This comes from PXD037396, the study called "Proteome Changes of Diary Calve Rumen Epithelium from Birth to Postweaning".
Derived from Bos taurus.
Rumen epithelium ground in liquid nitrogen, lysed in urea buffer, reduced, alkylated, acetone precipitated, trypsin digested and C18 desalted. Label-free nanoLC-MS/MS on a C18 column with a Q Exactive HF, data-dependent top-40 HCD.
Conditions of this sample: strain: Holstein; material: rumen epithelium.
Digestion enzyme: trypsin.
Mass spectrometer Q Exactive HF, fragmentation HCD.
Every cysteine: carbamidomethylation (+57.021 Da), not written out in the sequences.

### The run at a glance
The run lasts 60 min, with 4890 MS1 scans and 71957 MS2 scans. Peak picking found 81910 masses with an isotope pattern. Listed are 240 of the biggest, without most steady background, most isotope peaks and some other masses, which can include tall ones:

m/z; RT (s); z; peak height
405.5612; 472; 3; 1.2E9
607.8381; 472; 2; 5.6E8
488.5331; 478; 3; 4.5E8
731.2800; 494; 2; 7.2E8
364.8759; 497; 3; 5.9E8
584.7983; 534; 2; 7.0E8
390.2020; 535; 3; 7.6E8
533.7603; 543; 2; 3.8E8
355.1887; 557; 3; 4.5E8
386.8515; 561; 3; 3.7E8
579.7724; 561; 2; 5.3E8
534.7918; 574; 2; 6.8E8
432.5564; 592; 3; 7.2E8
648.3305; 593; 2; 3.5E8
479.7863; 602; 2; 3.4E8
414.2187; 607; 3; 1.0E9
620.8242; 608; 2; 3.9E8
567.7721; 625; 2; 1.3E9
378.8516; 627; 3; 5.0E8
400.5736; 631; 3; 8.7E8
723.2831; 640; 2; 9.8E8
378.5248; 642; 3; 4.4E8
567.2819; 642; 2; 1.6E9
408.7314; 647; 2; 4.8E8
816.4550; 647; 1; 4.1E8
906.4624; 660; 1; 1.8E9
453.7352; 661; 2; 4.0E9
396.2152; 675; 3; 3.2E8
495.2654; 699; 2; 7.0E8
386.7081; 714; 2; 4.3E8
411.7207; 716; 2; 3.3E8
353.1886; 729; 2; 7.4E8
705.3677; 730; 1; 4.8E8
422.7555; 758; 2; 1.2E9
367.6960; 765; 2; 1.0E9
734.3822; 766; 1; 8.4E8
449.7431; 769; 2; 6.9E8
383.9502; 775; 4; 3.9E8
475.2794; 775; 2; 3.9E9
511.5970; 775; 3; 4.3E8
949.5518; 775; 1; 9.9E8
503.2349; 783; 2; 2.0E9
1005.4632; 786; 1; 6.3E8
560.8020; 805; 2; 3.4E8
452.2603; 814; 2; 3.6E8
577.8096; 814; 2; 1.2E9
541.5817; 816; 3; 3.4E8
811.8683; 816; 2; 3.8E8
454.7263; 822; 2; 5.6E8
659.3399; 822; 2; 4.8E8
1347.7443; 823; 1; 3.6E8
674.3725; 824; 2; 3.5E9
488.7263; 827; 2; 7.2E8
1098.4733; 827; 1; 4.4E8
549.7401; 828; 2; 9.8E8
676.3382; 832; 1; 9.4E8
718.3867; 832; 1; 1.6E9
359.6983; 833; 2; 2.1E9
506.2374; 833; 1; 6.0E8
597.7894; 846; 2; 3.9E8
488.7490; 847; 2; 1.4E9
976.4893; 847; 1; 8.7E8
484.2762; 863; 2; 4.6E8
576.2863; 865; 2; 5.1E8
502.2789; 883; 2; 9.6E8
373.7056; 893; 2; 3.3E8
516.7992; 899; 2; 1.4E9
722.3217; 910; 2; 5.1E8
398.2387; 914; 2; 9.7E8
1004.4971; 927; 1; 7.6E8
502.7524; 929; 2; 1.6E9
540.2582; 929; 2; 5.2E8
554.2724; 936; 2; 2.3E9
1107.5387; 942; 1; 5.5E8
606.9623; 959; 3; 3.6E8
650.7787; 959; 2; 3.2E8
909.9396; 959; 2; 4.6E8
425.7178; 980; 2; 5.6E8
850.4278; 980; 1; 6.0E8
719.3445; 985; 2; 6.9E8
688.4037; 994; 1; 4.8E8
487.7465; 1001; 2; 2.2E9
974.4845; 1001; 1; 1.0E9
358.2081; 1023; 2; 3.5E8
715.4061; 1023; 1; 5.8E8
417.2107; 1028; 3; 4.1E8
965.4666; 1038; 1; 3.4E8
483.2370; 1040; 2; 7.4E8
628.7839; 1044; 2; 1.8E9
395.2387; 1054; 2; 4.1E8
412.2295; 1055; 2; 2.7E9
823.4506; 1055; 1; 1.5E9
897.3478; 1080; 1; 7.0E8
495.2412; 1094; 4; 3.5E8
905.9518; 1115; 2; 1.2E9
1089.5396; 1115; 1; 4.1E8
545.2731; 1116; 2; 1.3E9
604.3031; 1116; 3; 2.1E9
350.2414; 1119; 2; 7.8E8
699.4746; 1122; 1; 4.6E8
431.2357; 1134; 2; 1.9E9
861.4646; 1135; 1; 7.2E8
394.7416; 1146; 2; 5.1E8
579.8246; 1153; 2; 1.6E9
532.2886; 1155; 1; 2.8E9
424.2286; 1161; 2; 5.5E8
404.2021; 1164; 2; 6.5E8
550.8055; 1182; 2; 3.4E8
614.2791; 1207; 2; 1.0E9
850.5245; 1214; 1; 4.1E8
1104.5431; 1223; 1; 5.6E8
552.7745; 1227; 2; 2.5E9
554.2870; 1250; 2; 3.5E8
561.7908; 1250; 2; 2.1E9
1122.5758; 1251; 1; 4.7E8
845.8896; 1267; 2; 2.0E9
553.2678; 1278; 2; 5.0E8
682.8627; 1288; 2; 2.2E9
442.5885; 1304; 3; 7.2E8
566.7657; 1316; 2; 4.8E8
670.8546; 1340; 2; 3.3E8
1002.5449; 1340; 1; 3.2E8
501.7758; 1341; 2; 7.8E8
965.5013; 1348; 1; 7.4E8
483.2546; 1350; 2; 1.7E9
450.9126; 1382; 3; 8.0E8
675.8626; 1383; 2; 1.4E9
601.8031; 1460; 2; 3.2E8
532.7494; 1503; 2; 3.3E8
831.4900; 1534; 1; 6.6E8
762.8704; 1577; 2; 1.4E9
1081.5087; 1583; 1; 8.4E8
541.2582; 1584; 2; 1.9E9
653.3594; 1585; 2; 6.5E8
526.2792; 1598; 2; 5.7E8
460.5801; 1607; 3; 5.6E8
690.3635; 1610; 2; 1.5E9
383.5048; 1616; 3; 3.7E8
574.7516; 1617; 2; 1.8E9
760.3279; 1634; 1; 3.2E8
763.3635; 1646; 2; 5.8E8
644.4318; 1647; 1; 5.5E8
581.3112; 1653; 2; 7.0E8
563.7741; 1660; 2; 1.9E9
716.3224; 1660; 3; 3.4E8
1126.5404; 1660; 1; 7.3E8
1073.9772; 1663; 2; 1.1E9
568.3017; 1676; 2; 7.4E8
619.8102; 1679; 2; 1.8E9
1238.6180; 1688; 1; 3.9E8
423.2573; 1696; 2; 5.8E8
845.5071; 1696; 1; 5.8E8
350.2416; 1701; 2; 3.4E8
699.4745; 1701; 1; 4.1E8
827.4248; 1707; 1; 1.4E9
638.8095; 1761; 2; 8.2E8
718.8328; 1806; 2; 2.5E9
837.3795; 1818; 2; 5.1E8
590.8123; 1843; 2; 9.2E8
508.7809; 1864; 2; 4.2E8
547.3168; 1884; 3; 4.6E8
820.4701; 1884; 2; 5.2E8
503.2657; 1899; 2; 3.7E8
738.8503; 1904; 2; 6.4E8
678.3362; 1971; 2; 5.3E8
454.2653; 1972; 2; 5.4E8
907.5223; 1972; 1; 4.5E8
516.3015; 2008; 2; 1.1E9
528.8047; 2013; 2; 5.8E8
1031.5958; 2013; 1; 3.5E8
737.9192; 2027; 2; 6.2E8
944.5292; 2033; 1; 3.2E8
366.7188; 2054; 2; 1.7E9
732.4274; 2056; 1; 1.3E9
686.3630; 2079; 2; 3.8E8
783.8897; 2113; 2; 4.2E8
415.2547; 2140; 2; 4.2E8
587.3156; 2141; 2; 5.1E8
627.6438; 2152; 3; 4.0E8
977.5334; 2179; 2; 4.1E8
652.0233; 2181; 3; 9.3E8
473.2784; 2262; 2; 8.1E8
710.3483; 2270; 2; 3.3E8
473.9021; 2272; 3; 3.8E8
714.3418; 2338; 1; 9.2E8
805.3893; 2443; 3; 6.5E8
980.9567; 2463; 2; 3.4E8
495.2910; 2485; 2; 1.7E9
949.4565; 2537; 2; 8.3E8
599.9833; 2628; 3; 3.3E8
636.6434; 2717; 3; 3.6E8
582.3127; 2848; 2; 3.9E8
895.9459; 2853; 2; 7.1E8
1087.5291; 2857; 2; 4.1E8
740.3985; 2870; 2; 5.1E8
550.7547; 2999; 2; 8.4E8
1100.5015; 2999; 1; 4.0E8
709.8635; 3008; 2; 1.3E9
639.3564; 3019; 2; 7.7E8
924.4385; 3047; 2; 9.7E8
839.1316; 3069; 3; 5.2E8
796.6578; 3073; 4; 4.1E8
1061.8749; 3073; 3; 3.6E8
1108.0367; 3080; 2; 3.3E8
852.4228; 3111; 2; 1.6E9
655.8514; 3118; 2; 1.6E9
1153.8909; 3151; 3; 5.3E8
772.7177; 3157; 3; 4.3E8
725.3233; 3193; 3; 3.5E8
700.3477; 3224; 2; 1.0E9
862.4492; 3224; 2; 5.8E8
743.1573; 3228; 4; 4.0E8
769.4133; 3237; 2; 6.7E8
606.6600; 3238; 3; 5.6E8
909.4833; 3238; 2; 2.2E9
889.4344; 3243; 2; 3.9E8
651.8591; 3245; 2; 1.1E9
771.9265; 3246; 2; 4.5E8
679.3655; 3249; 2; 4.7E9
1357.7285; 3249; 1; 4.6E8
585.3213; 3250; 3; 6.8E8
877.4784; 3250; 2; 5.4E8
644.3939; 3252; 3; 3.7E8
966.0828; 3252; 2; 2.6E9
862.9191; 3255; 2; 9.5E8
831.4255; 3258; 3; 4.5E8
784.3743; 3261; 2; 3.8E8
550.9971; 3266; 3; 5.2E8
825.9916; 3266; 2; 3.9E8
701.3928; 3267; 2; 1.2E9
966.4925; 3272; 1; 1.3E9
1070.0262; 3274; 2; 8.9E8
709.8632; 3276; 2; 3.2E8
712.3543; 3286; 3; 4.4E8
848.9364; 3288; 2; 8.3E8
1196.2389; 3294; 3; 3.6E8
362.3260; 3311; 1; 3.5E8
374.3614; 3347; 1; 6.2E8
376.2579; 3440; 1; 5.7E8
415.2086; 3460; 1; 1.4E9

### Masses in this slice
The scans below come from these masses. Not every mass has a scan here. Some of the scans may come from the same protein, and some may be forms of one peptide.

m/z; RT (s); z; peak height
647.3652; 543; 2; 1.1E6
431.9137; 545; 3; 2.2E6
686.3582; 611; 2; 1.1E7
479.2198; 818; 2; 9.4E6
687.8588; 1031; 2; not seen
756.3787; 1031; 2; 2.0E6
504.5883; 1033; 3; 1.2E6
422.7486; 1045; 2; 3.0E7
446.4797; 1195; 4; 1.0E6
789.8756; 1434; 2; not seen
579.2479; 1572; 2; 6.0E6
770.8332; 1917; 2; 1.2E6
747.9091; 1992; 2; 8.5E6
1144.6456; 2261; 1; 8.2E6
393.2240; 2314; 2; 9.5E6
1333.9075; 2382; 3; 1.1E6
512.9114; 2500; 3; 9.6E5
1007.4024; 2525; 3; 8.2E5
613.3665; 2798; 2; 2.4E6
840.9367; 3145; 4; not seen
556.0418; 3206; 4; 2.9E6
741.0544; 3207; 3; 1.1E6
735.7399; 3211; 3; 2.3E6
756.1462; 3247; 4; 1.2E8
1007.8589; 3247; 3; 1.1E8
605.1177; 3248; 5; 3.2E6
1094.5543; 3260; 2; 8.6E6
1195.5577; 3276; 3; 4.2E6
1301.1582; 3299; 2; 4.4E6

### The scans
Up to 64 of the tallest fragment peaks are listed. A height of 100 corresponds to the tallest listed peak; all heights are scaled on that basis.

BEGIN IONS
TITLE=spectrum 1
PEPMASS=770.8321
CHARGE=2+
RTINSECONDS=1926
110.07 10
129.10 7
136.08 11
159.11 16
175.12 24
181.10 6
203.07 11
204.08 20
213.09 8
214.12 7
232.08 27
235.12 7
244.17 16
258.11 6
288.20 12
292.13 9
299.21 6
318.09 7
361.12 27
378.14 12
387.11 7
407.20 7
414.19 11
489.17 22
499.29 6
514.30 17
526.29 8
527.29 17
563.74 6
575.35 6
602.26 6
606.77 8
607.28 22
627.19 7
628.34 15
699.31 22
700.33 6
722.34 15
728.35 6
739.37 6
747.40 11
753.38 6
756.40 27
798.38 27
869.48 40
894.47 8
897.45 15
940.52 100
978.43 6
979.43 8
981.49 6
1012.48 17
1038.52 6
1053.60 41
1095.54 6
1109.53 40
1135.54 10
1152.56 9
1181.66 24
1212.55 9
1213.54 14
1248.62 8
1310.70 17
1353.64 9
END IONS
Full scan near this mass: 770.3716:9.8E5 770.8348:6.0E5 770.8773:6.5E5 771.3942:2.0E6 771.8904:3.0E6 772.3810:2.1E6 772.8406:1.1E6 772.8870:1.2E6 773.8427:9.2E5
Peaks accounted for: 175.12: y1; 407.20: y3; 699.31: y5; 798.38: y6; 897.45: y7; 1012.48: y8; 1109.53: y9; 203.07: b2; 318.09: b3; 627.19: b6-NH3; 136.08: Y immonium
Rank 1: SDDNPDVVYETMR
Estimated probability: 99%
Likely co-fragmented peptide: CAEQIALQNPELR, 2+, precursor 771.39. Ions: 232.08: b2; 288.20: y2; 361.12: b3; 489.17: b4; 514.30: y4; 602.26: b5; 628.34: y5; 756.40: y6; 869.48: y7; 940.52: y8; 1053.60: y9; 1181.66: y10; 1310.70: y11

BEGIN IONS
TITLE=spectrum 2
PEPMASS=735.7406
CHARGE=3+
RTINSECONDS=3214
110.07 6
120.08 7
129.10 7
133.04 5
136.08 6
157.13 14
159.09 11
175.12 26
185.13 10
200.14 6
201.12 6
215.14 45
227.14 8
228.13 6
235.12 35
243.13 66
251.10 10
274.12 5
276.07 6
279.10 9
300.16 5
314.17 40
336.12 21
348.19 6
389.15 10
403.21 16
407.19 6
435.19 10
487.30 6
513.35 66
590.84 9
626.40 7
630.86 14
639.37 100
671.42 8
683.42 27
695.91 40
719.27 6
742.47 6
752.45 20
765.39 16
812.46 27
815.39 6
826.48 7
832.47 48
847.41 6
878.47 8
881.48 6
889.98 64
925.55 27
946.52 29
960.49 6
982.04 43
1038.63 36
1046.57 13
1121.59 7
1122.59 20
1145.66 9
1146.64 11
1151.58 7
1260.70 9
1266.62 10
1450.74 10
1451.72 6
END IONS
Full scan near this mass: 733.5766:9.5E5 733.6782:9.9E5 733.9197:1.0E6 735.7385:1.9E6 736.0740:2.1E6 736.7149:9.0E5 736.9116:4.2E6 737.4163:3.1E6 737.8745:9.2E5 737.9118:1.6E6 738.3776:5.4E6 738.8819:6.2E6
Peaks accounted for: 175.12: y1; 513.35: y4; 826.48: y7; 590.84: y10 2+; 639.37: y11 2+; 695.91: y12 2+; 752.45: y13 2+; 832.47: y14 2+; 889.98: y15 2+; 946.52: y16 2+; 982.04: y17 2+; 1046.57: y18 2+; 243.13: b2; 314.17: b3; 815.39: b7; 1122.59: b10; 1260.70: y11-NH3; 630.86: y11-NH3 2+; 881.48: y15-NH3 2+; 215.14: a2; 157.13: internal-AL-CO; 185.13: internal-AL; 274.12: internal-CI; 276.07: internal-DC; 300.16: internal-ALD; 389.15: internal-LDC
Rank 1: LEALDCILPPTRPTDKPLR
Estimated probability: 99%

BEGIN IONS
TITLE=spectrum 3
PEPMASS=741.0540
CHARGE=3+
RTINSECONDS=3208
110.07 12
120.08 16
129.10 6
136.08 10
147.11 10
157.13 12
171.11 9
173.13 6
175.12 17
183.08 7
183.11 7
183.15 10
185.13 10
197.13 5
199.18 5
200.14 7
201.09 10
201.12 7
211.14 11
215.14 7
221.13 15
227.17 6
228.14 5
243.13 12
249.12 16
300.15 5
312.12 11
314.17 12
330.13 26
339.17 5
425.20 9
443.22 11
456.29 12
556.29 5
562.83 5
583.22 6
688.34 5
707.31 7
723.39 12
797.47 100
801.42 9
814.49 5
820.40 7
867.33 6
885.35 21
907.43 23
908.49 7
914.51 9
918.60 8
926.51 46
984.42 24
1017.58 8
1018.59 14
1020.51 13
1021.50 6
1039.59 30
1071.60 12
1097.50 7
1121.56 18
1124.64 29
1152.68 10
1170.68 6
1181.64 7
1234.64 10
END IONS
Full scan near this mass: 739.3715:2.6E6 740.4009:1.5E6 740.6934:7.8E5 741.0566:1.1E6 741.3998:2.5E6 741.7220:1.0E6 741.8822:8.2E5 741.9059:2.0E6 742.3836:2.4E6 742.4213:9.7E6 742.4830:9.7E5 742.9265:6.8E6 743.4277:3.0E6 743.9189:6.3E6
Peaks accounted for: 147.11: y1; 688.34: y5; 801.42: y6; 914.51: y7; 1124.64: y9; 583.22: b5; 885.35: b8; 984.42: b9; 1097.50: b10; 129.10: y1-H2O; 867.33: b8-H2O; 110.07: H immonium; 120.08: F immonium
Rank 1: ACDHVTSNVLPLLLEQFHK
Estimated probability: 90%

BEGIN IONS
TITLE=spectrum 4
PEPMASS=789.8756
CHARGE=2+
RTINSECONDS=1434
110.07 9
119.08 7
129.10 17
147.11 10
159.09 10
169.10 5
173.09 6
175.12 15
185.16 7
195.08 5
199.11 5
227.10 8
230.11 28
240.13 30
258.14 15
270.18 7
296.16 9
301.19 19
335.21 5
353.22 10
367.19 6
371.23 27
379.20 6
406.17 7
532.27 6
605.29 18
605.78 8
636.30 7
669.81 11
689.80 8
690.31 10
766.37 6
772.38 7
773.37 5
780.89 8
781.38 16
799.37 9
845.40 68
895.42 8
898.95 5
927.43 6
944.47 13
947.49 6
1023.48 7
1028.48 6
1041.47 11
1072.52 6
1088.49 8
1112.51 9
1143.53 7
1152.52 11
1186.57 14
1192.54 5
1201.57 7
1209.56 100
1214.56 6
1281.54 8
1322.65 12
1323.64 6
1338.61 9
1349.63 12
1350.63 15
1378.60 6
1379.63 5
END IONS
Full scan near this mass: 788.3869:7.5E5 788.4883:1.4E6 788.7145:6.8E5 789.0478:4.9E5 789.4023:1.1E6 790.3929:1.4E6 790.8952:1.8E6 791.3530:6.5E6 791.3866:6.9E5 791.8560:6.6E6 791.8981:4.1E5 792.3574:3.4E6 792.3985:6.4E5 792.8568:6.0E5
Peaks accounted for: 175.12: y1; 532.27: y4; 845.40: y7; 944.47: y8; 1072.52: y9; 1186.57: y10; 1349.63: y11; 230.11: b2; 1350.63: y11 isotope
Rank 1: TQYNQVPSEDLER
Estimated probability: 99%
Likely co-fragmented peptide: EKLPANQYTWSSR, 2+, precursor 790.40. Ions: 258.14: b2; 371.23: b3; 927.43: y7; 1041.47: y8; 1112.51: y9; 1209.56: y10; 1322.65: y11

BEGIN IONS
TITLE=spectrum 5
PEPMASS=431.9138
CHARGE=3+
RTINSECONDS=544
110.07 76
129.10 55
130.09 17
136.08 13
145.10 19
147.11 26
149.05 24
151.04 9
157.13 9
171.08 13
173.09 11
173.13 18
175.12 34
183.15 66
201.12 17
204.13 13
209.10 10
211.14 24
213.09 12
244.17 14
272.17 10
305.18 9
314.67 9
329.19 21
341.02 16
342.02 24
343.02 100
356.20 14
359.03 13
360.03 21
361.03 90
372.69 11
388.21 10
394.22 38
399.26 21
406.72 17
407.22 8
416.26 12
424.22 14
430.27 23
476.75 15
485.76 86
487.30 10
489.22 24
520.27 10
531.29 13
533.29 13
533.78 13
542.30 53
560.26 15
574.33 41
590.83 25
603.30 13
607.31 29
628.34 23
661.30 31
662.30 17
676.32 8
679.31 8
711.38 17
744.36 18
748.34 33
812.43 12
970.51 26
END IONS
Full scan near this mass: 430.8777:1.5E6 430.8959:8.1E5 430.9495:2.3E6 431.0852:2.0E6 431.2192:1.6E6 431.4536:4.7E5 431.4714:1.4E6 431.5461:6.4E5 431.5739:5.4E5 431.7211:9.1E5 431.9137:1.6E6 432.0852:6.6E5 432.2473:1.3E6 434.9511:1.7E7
Peaks accounted for: 175.12: y1; 272.17: y2; 487.30: y4; 574.33: y5; 711.38: y6; 356.20: y6 2+; 812.43: y7; 406.72: y7 2+; 970.51: y9; 485.76: y9 2+; 542.30: y10 2+; 590.83: y11 2+; 394.22: y11 3+; 211.14: b2; 476.75: y9-H2O 2+; 533.29: y10-H2O 2+; 533.78: y10-NH3 2+; 183.15: a2; 110.07: H immonium
Rank 1: LPISATHSSKPR
Estimated probability: 99%

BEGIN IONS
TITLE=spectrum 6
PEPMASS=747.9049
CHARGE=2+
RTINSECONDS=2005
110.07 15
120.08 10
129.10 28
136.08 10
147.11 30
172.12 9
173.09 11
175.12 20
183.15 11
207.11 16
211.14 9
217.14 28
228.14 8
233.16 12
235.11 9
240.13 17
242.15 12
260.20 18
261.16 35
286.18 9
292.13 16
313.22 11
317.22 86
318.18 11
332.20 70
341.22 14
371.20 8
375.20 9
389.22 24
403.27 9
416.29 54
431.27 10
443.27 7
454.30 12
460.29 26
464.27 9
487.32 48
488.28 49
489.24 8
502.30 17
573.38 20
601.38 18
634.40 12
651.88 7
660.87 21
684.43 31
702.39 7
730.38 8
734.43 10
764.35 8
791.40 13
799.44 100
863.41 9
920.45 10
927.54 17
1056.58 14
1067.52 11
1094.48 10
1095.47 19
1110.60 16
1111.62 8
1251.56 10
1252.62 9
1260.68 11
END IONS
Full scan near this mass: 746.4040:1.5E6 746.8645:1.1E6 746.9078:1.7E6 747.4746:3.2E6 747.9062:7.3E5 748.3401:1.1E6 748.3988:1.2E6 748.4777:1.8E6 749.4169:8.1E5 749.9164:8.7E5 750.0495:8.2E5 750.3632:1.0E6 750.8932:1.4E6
Peaks accounted for: 147.11: y1; 371.20: y3; 734.43: y6; 1110.60: y9; 660.87: y11 2+; 129.10: y1-H2O; 651.88: y11-H2O 2+; 110.07: H immonium; 120.08: F immonium
Rank 1: SSPLTQFHLLHSK
Estimated probability: 90%

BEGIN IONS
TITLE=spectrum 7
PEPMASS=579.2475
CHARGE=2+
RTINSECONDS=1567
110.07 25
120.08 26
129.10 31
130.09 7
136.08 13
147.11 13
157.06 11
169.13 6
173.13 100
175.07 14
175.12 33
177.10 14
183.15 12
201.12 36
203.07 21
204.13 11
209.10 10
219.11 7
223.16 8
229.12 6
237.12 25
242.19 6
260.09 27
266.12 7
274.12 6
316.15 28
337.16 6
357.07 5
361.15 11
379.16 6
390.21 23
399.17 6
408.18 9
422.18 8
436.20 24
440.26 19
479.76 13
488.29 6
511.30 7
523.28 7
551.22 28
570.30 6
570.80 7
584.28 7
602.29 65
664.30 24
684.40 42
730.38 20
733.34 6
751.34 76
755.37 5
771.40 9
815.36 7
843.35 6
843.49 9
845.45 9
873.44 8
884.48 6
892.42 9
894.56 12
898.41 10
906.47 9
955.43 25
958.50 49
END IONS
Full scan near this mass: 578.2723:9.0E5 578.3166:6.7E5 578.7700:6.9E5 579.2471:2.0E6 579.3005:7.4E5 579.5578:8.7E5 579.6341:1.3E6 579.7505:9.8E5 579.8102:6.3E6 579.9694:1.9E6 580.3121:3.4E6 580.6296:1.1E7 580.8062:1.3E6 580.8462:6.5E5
Peaks accounted for: 175.12: y1; 436.20: y3; 551.22: y4; 664.30: y5; 751.34: y6; 898.41: y7; 955.43: y8; 203.07: b2; 260.09: b3; 175.07: a2; 120.08: F immonium
Rank 1: SDGFSLDTCR
Estimated probability: 99%
Likely co-fragmented peptide: TVDLKPDWGK, 2+, precursor 579.81. Ions: 147.11: y1; 201.12: b2; 204.13: y2; 316.15: b3; 390.21: y3; 602.29: y5; 730.38: y6; 958.50: y8

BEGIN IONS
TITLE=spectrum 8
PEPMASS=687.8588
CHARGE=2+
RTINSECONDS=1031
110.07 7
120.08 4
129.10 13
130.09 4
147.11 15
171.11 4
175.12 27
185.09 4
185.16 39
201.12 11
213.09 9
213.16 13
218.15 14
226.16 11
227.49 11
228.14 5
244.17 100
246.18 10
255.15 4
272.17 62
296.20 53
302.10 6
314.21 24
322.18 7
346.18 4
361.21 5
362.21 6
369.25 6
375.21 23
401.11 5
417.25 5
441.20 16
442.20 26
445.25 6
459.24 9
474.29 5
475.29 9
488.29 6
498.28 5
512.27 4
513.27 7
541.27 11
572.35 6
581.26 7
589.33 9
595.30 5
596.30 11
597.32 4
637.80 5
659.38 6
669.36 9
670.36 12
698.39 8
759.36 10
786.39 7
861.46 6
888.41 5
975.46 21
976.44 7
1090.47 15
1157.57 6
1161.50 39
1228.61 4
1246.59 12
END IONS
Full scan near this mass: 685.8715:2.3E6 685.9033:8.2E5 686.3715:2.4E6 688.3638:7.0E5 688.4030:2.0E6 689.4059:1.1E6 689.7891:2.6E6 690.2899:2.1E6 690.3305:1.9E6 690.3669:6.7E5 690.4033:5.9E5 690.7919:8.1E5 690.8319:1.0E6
Peaks accounted for: 147.11: y1; 218.15: y2; 589.33: y5; 595.30: y11 2+; 1246.59: y12; 786.39: b8; 1157.57: b11; 1228.61: b12; 129.10: y1-H2O; 130.09: y1-NH3; 201.12: y2-NH3
Rank 1: KGPSTVTDLEEAK
Estimated probability: 90%

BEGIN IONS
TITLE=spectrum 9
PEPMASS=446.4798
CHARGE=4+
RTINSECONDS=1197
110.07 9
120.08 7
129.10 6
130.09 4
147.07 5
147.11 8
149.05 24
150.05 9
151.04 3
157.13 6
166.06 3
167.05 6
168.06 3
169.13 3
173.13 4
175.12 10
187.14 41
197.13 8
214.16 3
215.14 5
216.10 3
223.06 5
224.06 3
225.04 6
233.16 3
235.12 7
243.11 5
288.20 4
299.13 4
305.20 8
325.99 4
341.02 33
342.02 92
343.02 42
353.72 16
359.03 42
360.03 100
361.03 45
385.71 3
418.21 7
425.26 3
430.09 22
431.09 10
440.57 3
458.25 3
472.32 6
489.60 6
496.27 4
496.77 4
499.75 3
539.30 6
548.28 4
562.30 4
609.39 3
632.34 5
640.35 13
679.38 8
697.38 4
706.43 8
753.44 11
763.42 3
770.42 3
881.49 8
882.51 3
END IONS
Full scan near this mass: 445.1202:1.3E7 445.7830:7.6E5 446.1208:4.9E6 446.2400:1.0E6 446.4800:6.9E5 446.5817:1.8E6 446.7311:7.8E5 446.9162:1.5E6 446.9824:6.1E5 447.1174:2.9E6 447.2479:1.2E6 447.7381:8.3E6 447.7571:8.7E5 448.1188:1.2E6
Peaks accounted for: 147.11: y1; 770.42: y7; 385.71: y7 2+; 489.60: y13 3+; 129.10: y1-H2O; 130.09: y1-NH3; 881.49: y8-NH3
Rank 1: GSGDPMRPSKPGPVSWK
Estimated probability: 60%
Likely co-fragmented peptide: TLNQQLTNHIR, 3+, precursor 446.58. Ions: 175.12: y1; 215.14: b2; 288.20: y2; 425.26: y3; 539.30: y4; 640.35: y5; 753.44: y6

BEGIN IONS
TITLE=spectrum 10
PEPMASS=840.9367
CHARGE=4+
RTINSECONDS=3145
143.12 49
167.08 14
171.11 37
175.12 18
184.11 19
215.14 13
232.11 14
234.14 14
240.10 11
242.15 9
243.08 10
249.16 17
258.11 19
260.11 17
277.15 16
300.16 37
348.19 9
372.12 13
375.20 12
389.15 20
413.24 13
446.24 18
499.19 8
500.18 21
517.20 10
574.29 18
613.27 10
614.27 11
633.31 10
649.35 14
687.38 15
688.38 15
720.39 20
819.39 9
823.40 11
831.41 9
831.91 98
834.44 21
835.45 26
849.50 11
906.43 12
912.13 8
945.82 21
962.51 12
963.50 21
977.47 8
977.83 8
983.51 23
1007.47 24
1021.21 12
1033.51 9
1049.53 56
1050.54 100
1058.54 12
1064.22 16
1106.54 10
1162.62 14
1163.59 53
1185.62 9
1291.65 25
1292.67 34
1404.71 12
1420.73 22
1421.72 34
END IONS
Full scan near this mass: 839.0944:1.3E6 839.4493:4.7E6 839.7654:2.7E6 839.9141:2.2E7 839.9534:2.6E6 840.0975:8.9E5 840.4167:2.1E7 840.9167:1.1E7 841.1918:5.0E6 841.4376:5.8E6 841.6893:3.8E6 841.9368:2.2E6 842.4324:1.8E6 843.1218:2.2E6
Peaks accounted for: 234.14: y2; 348.19: y3; 649.35: y6; 720.39: y7; 912.13: y25 3+; 945.82: y26 3+; 983.51: y27 3+; 1021.21: y28 3+; 1064.22: y29 3+; 171.11: b2; 300.16: b3; 413.24: b4; 143.12: a2
Rank 1: GIEILTDMSRPVELSDRETLLNSAATSLNSK
Estimated probability: 90%
Likely co-fragmented peptide: QMEQISQFLQAAER, 2+, precursor 839.91. Ions: 175.12: y1; 260.11: b2; 375.20: y3; 389.15: b3; 446.24: y4; 517.20: b4; 574.29: y5; 687.38: y6; 834.44: y7; 962.51: y8; 1049.53: y9; 1162.62: y10

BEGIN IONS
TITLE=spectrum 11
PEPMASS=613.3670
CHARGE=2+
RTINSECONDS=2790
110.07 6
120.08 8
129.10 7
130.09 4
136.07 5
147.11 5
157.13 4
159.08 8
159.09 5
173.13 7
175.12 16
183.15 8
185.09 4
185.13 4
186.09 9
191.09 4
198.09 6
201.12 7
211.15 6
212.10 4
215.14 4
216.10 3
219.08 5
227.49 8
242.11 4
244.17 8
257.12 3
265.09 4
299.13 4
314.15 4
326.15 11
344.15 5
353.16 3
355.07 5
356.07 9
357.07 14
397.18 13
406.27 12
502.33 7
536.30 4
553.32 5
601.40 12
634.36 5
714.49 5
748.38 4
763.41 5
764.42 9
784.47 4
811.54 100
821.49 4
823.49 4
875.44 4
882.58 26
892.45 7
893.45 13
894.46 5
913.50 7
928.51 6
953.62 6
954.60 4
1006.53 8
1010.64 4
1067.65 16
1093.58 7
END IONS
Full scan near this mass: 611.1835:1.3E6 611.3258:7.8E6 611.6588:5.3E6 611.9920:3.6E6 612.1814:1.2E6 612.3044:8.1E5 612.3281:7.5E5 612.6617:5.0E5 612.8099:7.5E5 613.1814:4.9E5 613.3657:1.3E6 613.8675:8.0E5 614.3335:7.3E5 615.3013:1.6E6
Peaks accounted for: 175.12: y1; 502.33: y4; 601.40: y5; 714.49: y6; 811.54: y7; 406.27: y7 2+; 882.58: y8; 953.62: y9; 1010.64: y10; 1067.65: y11; 159.08: b2; 216.10: b3; 344.15: b5; 198.09: b3-H2O; 326.15: b5-H2O; 397.18: b6-H2O; 173.13: internal-VT-CO; 183.15: internal-PI-CO; 186.09: internal-GGA; 201.12: internal-VT; 211.15: internal-PI; 257.12: internal-GGAA
Rank 1: GTGGAAPIVTLLR
Estimated probability: 99%

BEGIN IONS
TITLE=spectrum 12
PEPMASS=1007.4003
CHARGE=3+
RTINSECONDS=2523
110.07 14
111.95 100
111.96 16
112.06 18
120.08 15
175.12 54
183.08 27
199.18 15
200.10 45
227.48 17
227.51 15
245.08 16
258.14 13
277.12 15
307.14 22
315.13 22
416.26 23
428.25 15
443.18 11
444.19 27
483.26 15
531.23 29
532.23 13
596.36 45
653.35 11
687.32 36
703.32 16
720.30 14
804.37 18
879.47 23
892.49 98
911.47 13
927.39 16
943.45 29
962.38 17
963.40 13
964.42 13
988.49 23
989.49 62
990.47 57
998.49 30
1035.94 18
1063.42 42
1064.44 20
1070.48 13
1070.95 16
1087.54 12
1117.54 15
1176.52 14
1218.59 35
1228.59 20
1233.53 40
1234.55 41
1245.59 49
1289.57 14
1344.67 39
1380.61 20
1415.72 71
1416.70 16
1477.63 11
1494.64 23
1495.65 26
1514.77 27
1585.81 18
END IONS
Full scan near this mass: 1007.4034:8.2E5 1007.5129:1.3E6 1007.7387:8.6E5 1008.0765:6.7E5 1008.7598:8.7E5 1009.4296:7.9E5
Peaks accounted for: 307.14: y2; 531.23: y4; 687.32: y6; 962.38: y8; 1063.42: y9; 532.23: y9 2+; 1176.52: y10; 1233.53: y11; 1380.61: y12; 1494.64: y13; 804.37: y14 2+; 200.10: b2; 315.13: b3; 720.30: b6; 1477.63: y13-NH3; 183.08: b2-NH3; 110.07: H immonium; 120.08: F immonium; 1495.65: y13 isotope
Rank 1: AQDEFECAN(+0.98)GECINFGLTCDGVSHCK isolated at M+1
Estimated probability: 85%

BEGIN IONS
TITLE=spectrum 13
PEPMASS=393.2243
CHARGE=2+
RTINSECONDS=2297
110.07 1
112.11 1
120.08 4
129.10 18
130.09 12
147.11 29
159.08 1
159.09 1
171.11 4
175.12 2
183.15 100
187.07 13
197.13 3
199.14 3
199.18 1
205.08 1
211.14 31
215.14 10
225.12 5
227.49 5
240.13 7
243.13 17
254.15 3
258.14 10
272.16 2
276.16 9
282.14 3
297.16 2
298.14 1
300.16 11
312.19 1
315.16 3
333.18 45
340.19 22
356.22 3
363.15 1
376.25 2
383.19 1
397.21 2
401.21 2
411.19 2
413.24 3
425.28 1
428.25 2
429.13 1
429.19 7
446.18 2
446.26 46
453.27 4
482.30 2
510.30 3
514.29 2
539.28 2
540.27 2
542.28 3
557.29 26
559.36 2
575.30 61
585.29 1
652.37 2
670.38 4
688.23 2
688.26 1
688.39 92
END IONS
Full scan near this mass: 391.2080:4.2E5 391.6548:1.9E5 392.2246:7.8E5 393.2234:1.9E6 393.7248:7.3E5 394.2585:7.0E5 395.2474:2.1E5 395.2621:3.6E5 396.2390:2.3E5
Peaks accounted for: 147.11: y1; 276.16: y2; 333.18: y3; 446.26: y4; 575.30: y5; 688.39: y6; 211.14: b2; 340.19: b3; 453.27: b4; 510.30: b5; 129.10: y1-H2O; 130.09: y1-NH3; 258.14: y2-H2O; 315.16: y3-H2O; 428.25: y4-H2O; 557.29: y5-H2O; 670.38: y6-H2O; 183.15: a2; 312.19: a3; 425.28: a4; 482.30: a5; 159.08: internal-GE-CO; 171.11: internal-LG; 187.07: internal-GE; 215.14: internal-IE-CO; 225.12: internal-IE-H2O; 243.13: internal-IE; 282.14: internal-ELG-H2O; 300.16: internal-ELG; 356.22: internal-IEL; 413.24: internal-IELG; 429.19: internal-ELGE
Rank 1: PIELGEK
Estimated probability: 65%
Other possibilities: IPELGEK (prob. 10%)

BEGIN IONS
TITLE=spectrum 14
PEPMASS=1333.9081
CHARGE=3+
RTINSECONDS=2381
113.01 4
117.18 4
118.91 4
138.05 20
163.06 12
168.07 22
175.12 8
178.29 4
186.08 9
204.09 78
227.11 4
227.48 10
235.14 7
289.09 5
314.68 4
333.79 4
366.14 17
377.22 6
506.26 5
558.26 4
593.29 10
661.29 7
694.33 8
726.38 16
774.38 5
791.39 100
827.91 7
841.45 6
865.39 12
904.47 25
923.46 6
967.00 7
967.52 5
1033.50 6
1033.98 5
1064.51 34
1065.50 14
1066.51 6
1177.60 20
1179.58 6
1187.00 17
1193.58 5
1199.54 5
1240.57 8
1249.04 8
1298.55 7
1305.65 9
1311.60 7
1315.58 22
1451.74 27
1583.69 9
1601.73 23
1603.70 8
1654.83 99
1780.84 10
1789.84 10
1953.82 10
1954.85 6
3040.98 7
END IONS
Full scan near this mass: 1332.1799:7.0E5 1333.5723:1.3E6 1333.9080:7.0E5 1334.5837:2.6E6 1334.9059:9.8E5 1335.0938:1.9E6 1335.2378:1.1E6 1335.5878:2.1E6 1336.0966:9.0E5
Peaks accounted for: 175.12: y1; 377.22: y3; 506.26: y4; 593.29: y5; 694.33: y6; 791.39: y7; 904.47: y8; 1064.51: y9; 1177.60: y10; 1305.65: y11; 1953.82: y17; 1601.73: b14; 774.38: y7-NH3; 1311.60: b11-H2O; 1583.69: b14-H2O; 235.14: a2
Rank 1: VYDESIQLDHEGTNPCSVNN(+0.98)GDCSQLCLPTSETTR isolated at M+2
Estimated probability: 70%
Other possibilities: VYDESIQLDHEGTNPCSVN(+0.98)NGDCSQLCLPTSETTR isolated at M+2 (prob. 15%)

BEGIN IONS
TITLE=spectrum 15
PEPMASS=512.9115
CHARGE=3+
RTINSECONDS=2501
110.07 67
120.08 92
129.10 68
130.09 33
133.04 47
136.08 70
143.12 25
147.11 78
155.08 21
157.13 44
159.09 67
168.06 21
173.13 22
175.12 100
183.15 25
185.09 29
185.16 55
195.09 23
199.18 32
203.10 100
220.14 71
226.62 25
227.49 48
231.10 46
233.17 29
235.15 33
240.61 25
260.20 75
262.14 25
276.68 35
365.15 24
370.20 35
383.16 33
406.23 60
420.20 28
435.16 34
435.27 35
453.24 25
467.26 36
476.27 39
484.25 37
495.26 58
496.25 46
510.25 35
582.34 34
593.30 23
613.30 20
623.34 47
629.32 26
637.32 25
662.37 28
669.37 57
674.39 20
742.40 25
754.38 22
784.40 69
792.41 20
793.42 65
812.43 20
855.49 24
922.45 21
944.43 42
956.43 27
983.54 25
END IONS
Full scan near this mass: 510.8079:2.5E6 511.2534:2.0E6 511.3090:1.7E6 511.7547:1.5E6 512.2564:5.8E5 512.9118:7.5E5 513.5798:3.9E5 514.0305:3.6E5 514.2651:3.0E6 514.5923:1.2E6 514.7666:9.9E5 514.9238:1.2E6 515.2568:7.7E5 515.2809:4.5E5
Peaks accounted for: 175.12: y1; 435.27: y3; 582.34: y4; 669.37: y5; 784.40: y6; 944.43: y7; 195.09: b2; 383.16: b4; 240.61: b5 2+; 593.30: b6; 365.15: b4-H2O; 495.26: internal-SFIF; 110.07: H immonium; 120.08: F immonium; 133.04: C(cam) immonium
Rank 1: GHSTPLCDSFIFR
Estimated probability: 99%

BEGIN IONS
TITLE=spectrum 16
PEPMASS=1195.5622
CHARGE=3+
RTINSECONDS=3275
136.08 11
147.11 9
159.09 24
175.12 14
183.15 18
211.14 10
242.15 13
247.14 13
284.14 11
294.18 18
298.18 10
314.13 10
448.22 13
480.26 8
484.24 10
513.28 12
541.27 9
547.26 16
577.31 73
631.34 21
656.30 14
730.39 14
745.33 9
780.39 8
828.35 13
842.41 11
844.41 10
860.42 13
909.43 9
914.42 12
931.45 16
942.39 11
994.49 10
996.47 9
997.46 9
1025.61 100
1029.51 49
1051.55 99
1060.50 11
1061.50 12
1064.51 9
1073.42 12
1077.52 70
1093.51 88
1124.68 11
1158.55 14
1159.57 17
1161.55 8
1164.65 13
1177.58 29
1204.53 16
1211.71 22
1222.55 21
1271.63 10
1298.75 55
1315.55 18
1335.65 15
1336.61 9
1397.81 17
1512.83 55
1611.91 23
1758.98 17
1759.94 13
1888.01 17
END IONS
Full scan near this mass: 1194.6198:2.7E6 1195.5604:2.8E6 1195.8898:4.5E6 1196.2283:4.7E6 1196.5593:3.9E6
Peaks accounted for: 147.11: y1; 294.18: y2; 480.26: y3; 577.31: y4; 909.43: y7; 996.47: y8; 1093.51: y9; 547.26: y9 2+; 1222.55: y10; 1335.65: y11; 1204.53: y21 2+; 448.22: b4; 860.42: b8; 931.45: b9; 1177.58: b11; 1029.51: y9-CH4SO; 1158.55: y10-CH4SO; 842.41: b8-H2O; 914.42: b9-NH3; 1060.50: b10-H2O; 1061.50: b10-NH3; 1159.57: b11-H2O; 298.18: internal-PIS; 314.13: internal-PDT; 484.24: internal-PDTVA; 541.27: internal-PISGW; 136.08: Y immonium; 159.09: W immonium
Rank 1: IGYNPDTVAFVPISGWNGDDMLEPSANM(+15.99)PWFK
Estimated probability: 70%

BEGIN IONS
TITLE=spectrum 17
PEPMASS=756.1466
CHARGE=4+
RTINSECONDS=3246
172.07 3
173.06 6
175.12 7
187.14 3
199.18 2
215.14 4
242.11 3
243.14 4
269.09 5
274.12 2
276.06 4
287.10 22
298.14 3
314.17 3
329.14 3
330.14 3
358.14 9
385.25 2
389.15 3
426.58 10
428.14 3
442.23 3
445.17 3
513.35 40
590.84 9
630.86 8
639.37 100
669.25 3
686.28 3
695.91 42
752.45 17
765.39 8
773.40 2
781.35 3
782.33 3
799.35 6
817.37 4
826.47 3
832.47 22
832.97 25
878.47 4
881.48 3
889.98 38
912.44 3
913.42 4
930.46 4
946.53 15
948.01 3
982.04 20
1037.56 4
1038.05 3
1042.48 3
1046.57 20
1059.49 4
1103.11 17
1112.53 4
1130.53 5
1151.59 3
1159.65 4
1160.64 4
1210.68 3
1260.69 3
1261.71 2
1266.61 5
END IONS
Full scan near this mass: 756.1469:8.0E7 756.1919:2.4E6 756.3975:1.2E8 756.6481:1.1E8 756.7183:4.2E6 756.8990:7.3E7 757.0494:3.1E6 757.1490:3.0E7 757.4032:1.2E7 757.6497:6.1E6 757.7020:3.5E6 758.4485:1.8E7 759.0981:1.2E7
Against scan 2, the neutral mass is about 816.36 Da heavier. Recurring here: scan 2's y11 2+, y12 2+, y13 2+, y14 2+, y15 2+, y16 2+, y17 2+ and y18 2+. Moved by the same mass: scan 2's b2 to 1059.49 (b11 here), b3 to 1130.53 (b12 here).
Peaks accounted for: 175.12: y1; 385.25: y3; 513.35: y4; 826.47: y7; 590.84: y10 2+; 639.37: y11 2+; 426.58: y11 3+; 695.91: y12 2+; 752.45: y13 2+; 832.47: y14 2+; 889.98: y15 2+; 946.53: y16 2+; 982.04: y17 2+; 1046.57: y18 2+; 1103.11: y19 2+; 1159.65: y20 2+; 1260.69: y22 2+; 173.06: b2; 287.10: b3; 358.14: b4; 445.17: b5; 817.37: b9; 930.46: b10; 1059.49: b11; 1130.53: b12; 630.86: y11-NH3 2+; 881.48: y15-NH3 2+; 1037.56: y18-H2O 2+; 1038.05: y18-NH3 2+; 269.09: b3-H2O; 428.14: b5-NH3; 686.28: b8-H2O; 799.35: b9-H2O; 912.44: b10-H2O; 913.42: b10-NH3; 1112.53: b12-H2O; 330.14: a4; 172.07: internal-GN; 187.14: internal-TL-CO; 215.14: internal-TL; 243.14: internal-LE; 274.12: internal-CI; 276.06: internal-DC; 314.17: internal-LEA; 389.15: internal-LDC; 832.97: y14 2+ isotope
Rank 1: DGNASGTTLLEALDCILPPTRPTDKPLR
Estimated probability: 99%

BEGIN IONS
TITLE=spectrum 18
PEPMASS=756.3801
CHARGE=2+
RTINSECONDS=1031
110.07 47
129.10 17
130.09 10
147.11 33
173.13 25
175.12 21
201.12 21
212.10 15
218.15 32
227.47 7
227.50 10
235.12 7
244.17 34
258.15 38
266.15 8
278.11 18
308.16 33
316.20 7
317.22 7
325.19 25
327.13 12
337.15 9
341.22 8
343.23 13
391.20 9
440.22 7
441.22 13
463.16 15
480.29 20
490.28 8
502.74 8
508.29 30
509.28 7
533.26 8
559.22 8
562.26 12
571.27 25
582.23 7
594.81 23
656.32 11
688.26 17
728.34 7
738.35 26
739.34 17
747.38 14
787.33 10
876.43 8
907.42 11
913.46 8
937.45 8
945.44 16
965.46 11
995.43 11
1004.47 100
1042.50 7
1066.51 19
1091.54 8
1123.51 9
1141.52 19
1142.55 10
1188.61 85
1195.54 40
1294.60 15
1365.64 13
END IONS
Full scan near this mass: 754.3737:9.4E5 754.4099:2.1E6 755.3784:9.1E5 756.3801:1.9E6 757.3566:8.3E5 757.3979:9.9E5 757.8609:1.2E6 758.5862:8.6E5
Peaks accounted for: 147.11: y1; 218.15: y2; 317.22: y3; 907.42: y8; 1004.47: y9; 502.74: y9 2+; 1141.52: y10; 571.27: y10 2+; 656.32: y12 2+; 201.12: b2; 258.15: b3; 508.29: b5; 937.45: b9; 1066.51: b10; 1195.54: b11; 1294.60: b12; 1365.64: b13; 129.10: y1-H2O; 130.09: y1-NH3; 1123.51: y10-H2O; 562.26: y10-H2O 2+; 490.28: b5-H2O; 173.13: a2; 480.29: a5; 747.38: precursor-H2O 2+; 559.22: internal-PTCAE; 688.26: internal-PTCAEE; 110.07: H immonium
Rank 1: TVGIHPTCAEEVAK
Estimated probability: 99%

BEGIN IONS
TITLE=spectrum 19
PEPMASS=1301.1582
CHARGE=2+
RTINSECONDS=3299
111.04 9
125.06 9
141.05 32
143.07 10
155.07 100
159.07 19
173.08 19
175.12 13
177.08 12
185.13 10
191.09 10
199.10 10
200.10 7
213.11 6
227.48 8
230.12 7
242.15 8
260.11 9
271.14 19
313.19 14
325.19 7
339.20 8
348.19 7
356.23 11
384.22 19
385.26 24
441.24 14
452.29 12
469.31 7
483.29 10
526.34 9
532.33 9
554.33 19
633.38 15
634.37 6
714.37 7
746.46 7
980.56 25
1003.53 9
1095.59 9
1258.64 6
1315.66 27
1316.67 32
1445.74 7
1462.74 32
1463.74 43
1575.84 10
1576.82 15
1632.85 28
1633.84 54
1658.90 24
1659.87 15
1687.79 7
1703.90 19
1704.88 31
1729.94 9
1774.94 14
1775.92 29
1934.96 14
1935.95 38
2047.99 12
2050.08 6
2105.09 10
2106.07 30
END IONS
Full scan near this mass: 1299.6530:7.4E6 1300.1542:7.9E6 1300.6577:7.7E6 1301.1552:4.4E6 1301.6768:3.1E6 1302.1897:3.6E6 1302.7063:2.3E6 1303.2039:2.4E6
Peaks accounted for: none made
Rank 1: no reliable match

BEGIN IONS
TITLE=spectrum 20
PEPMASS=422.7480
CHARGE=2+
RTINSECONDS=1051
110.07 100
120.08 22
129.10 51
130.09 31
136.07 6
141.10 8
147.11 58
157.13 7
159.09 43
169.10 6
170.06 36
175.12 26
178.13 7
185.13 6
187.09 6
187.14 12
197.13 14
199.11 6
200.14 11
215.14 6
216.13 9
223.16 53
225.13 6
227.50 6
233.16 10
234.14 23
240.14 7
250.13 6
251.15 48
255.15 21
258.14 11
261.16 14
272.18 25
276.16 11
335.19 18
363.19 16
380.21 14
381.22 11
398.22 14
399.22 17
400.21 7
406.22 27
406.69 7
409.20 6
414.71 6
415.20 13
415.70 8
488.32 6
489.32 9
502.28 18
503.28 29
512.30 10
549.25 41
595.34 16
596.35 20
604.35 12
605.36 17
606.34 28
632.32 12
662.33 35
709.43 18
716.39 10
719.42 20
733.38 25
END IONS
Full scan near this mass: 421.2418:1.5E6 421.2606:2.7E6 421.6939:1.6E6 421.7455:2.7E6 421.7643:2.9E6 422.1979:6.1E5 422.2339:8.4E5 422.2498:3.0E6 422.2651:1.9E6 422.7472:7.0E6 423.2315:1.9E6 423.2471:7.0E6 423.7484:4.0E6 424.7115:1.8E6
Peaks accounted for: 147.11: y1; 276.16: y2; 716.39: y6; 129.10: y1-H2O; 130.09: y1-NH3; 258.14: y2-H2O; 240.14: b2-NH3
Rank 1: KQQIAEK
Estimated probability: 60%

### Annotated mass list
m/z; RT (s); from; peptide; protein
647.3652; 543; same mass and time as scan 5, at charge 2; LPISATHSSKPR; NUP98
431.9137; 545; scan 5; LPISATHSSKPR; NUP98
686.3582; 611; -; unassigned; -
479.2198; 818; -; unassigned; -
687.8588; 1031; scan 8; KGPSTVTDLEEAK; AP2A2
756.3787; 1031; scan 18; TVGIHPTCAEEVAK; TXNRD2
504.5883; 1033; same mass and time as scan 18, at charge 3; TVGIHPTCAEEVAK; TXNRD2
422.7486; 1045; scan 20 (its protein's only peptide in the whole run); KQQIAEK (uncertain); DNAH12, if the peptide is right (rests on one peptide)
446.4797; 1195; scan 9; GSGDPMRPSKPGPVSWK (uncertain); SCO1, if the peptide is right
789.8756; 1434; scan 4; TQYNQVPSEDLER; CXADR
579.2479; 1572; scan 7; SDGFSLDTCR; CAPNS2
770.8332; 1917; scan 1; SDDNPDVVYETMR; APPL1
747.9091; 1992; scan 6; SSPLTQFHLLHSK; AP2A2
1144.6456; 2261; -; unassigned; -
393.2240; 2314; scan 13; PIELGEK (uncertain); -
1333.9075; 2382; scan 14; VYDESIQLDHEGTNPCSVNN(+0.98)GDCSQLCLPTSETTR isolated at M+2 (uncertain); LRP1
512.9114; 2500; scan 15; GHSTPLCDSFIFR; ACSL3
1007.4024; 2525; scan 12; AQDEFECAN(+0.98)GECINFGLTCDGVSHCK isolated at M+1; LRP1
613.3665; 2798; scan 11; GTGGAAPIVTLLR; LRP1
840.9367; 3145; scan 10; GIEILTDMSRPVELSDRETLLNSAATSLNSK; a variant or close relative of CCT4
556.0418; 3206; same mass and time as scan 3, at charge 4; ACDHVTSNVLPLLLEQFHK; MMS19
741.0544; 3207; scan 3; ACDHVTSNVLPLLLEQFHK; MMS19
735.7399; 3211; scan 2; LEALDCILPPTRPTDKPLR; EEF1A1
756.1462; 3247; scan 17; DGNASGTTLLEALDCILPPTRPTDKPLR; EEF1A1
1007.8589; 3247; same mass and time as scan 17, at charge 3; DGNASGTTLLEALDCILPPTRPTDKPLR; EEF1A1
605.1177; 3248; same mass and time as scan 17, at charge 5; DGNASGTTLLEALDCILPPTRPTDKPLR; EEF1A1
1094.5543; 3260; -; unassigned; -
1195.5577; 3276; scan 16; IGYNPDTVAFVPISGWNGDDMLEPSANM(+15.99)PWFK (uncertain); EEF1A1 (or a close relative), if the peptide is right
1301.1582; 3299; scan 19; unassigned; -

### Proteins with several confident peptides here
- Scans 2 and 17: 2 peptides of Elongation factor 1-alpha 1 (EEF1A1, P68103). These scans cover residues 220-247 of its 462 residues. Scan 16 may belong here too.
- Scans 6 and 8: 2 peptides of AP-2 complex subunit alpha-2 (AP2A2, Q0VCK5). These scans cover residues 517-529 and 620-632 of its 938 residues.
- Scans 11, 12 and 14: 3 peptides of Prolow-density lipoprotein receptor-related protein 1 (LRP1, E1BGJ0). These scans cover residues 771-783, 1835-1869 and 2526-2551 of its 4546 residues.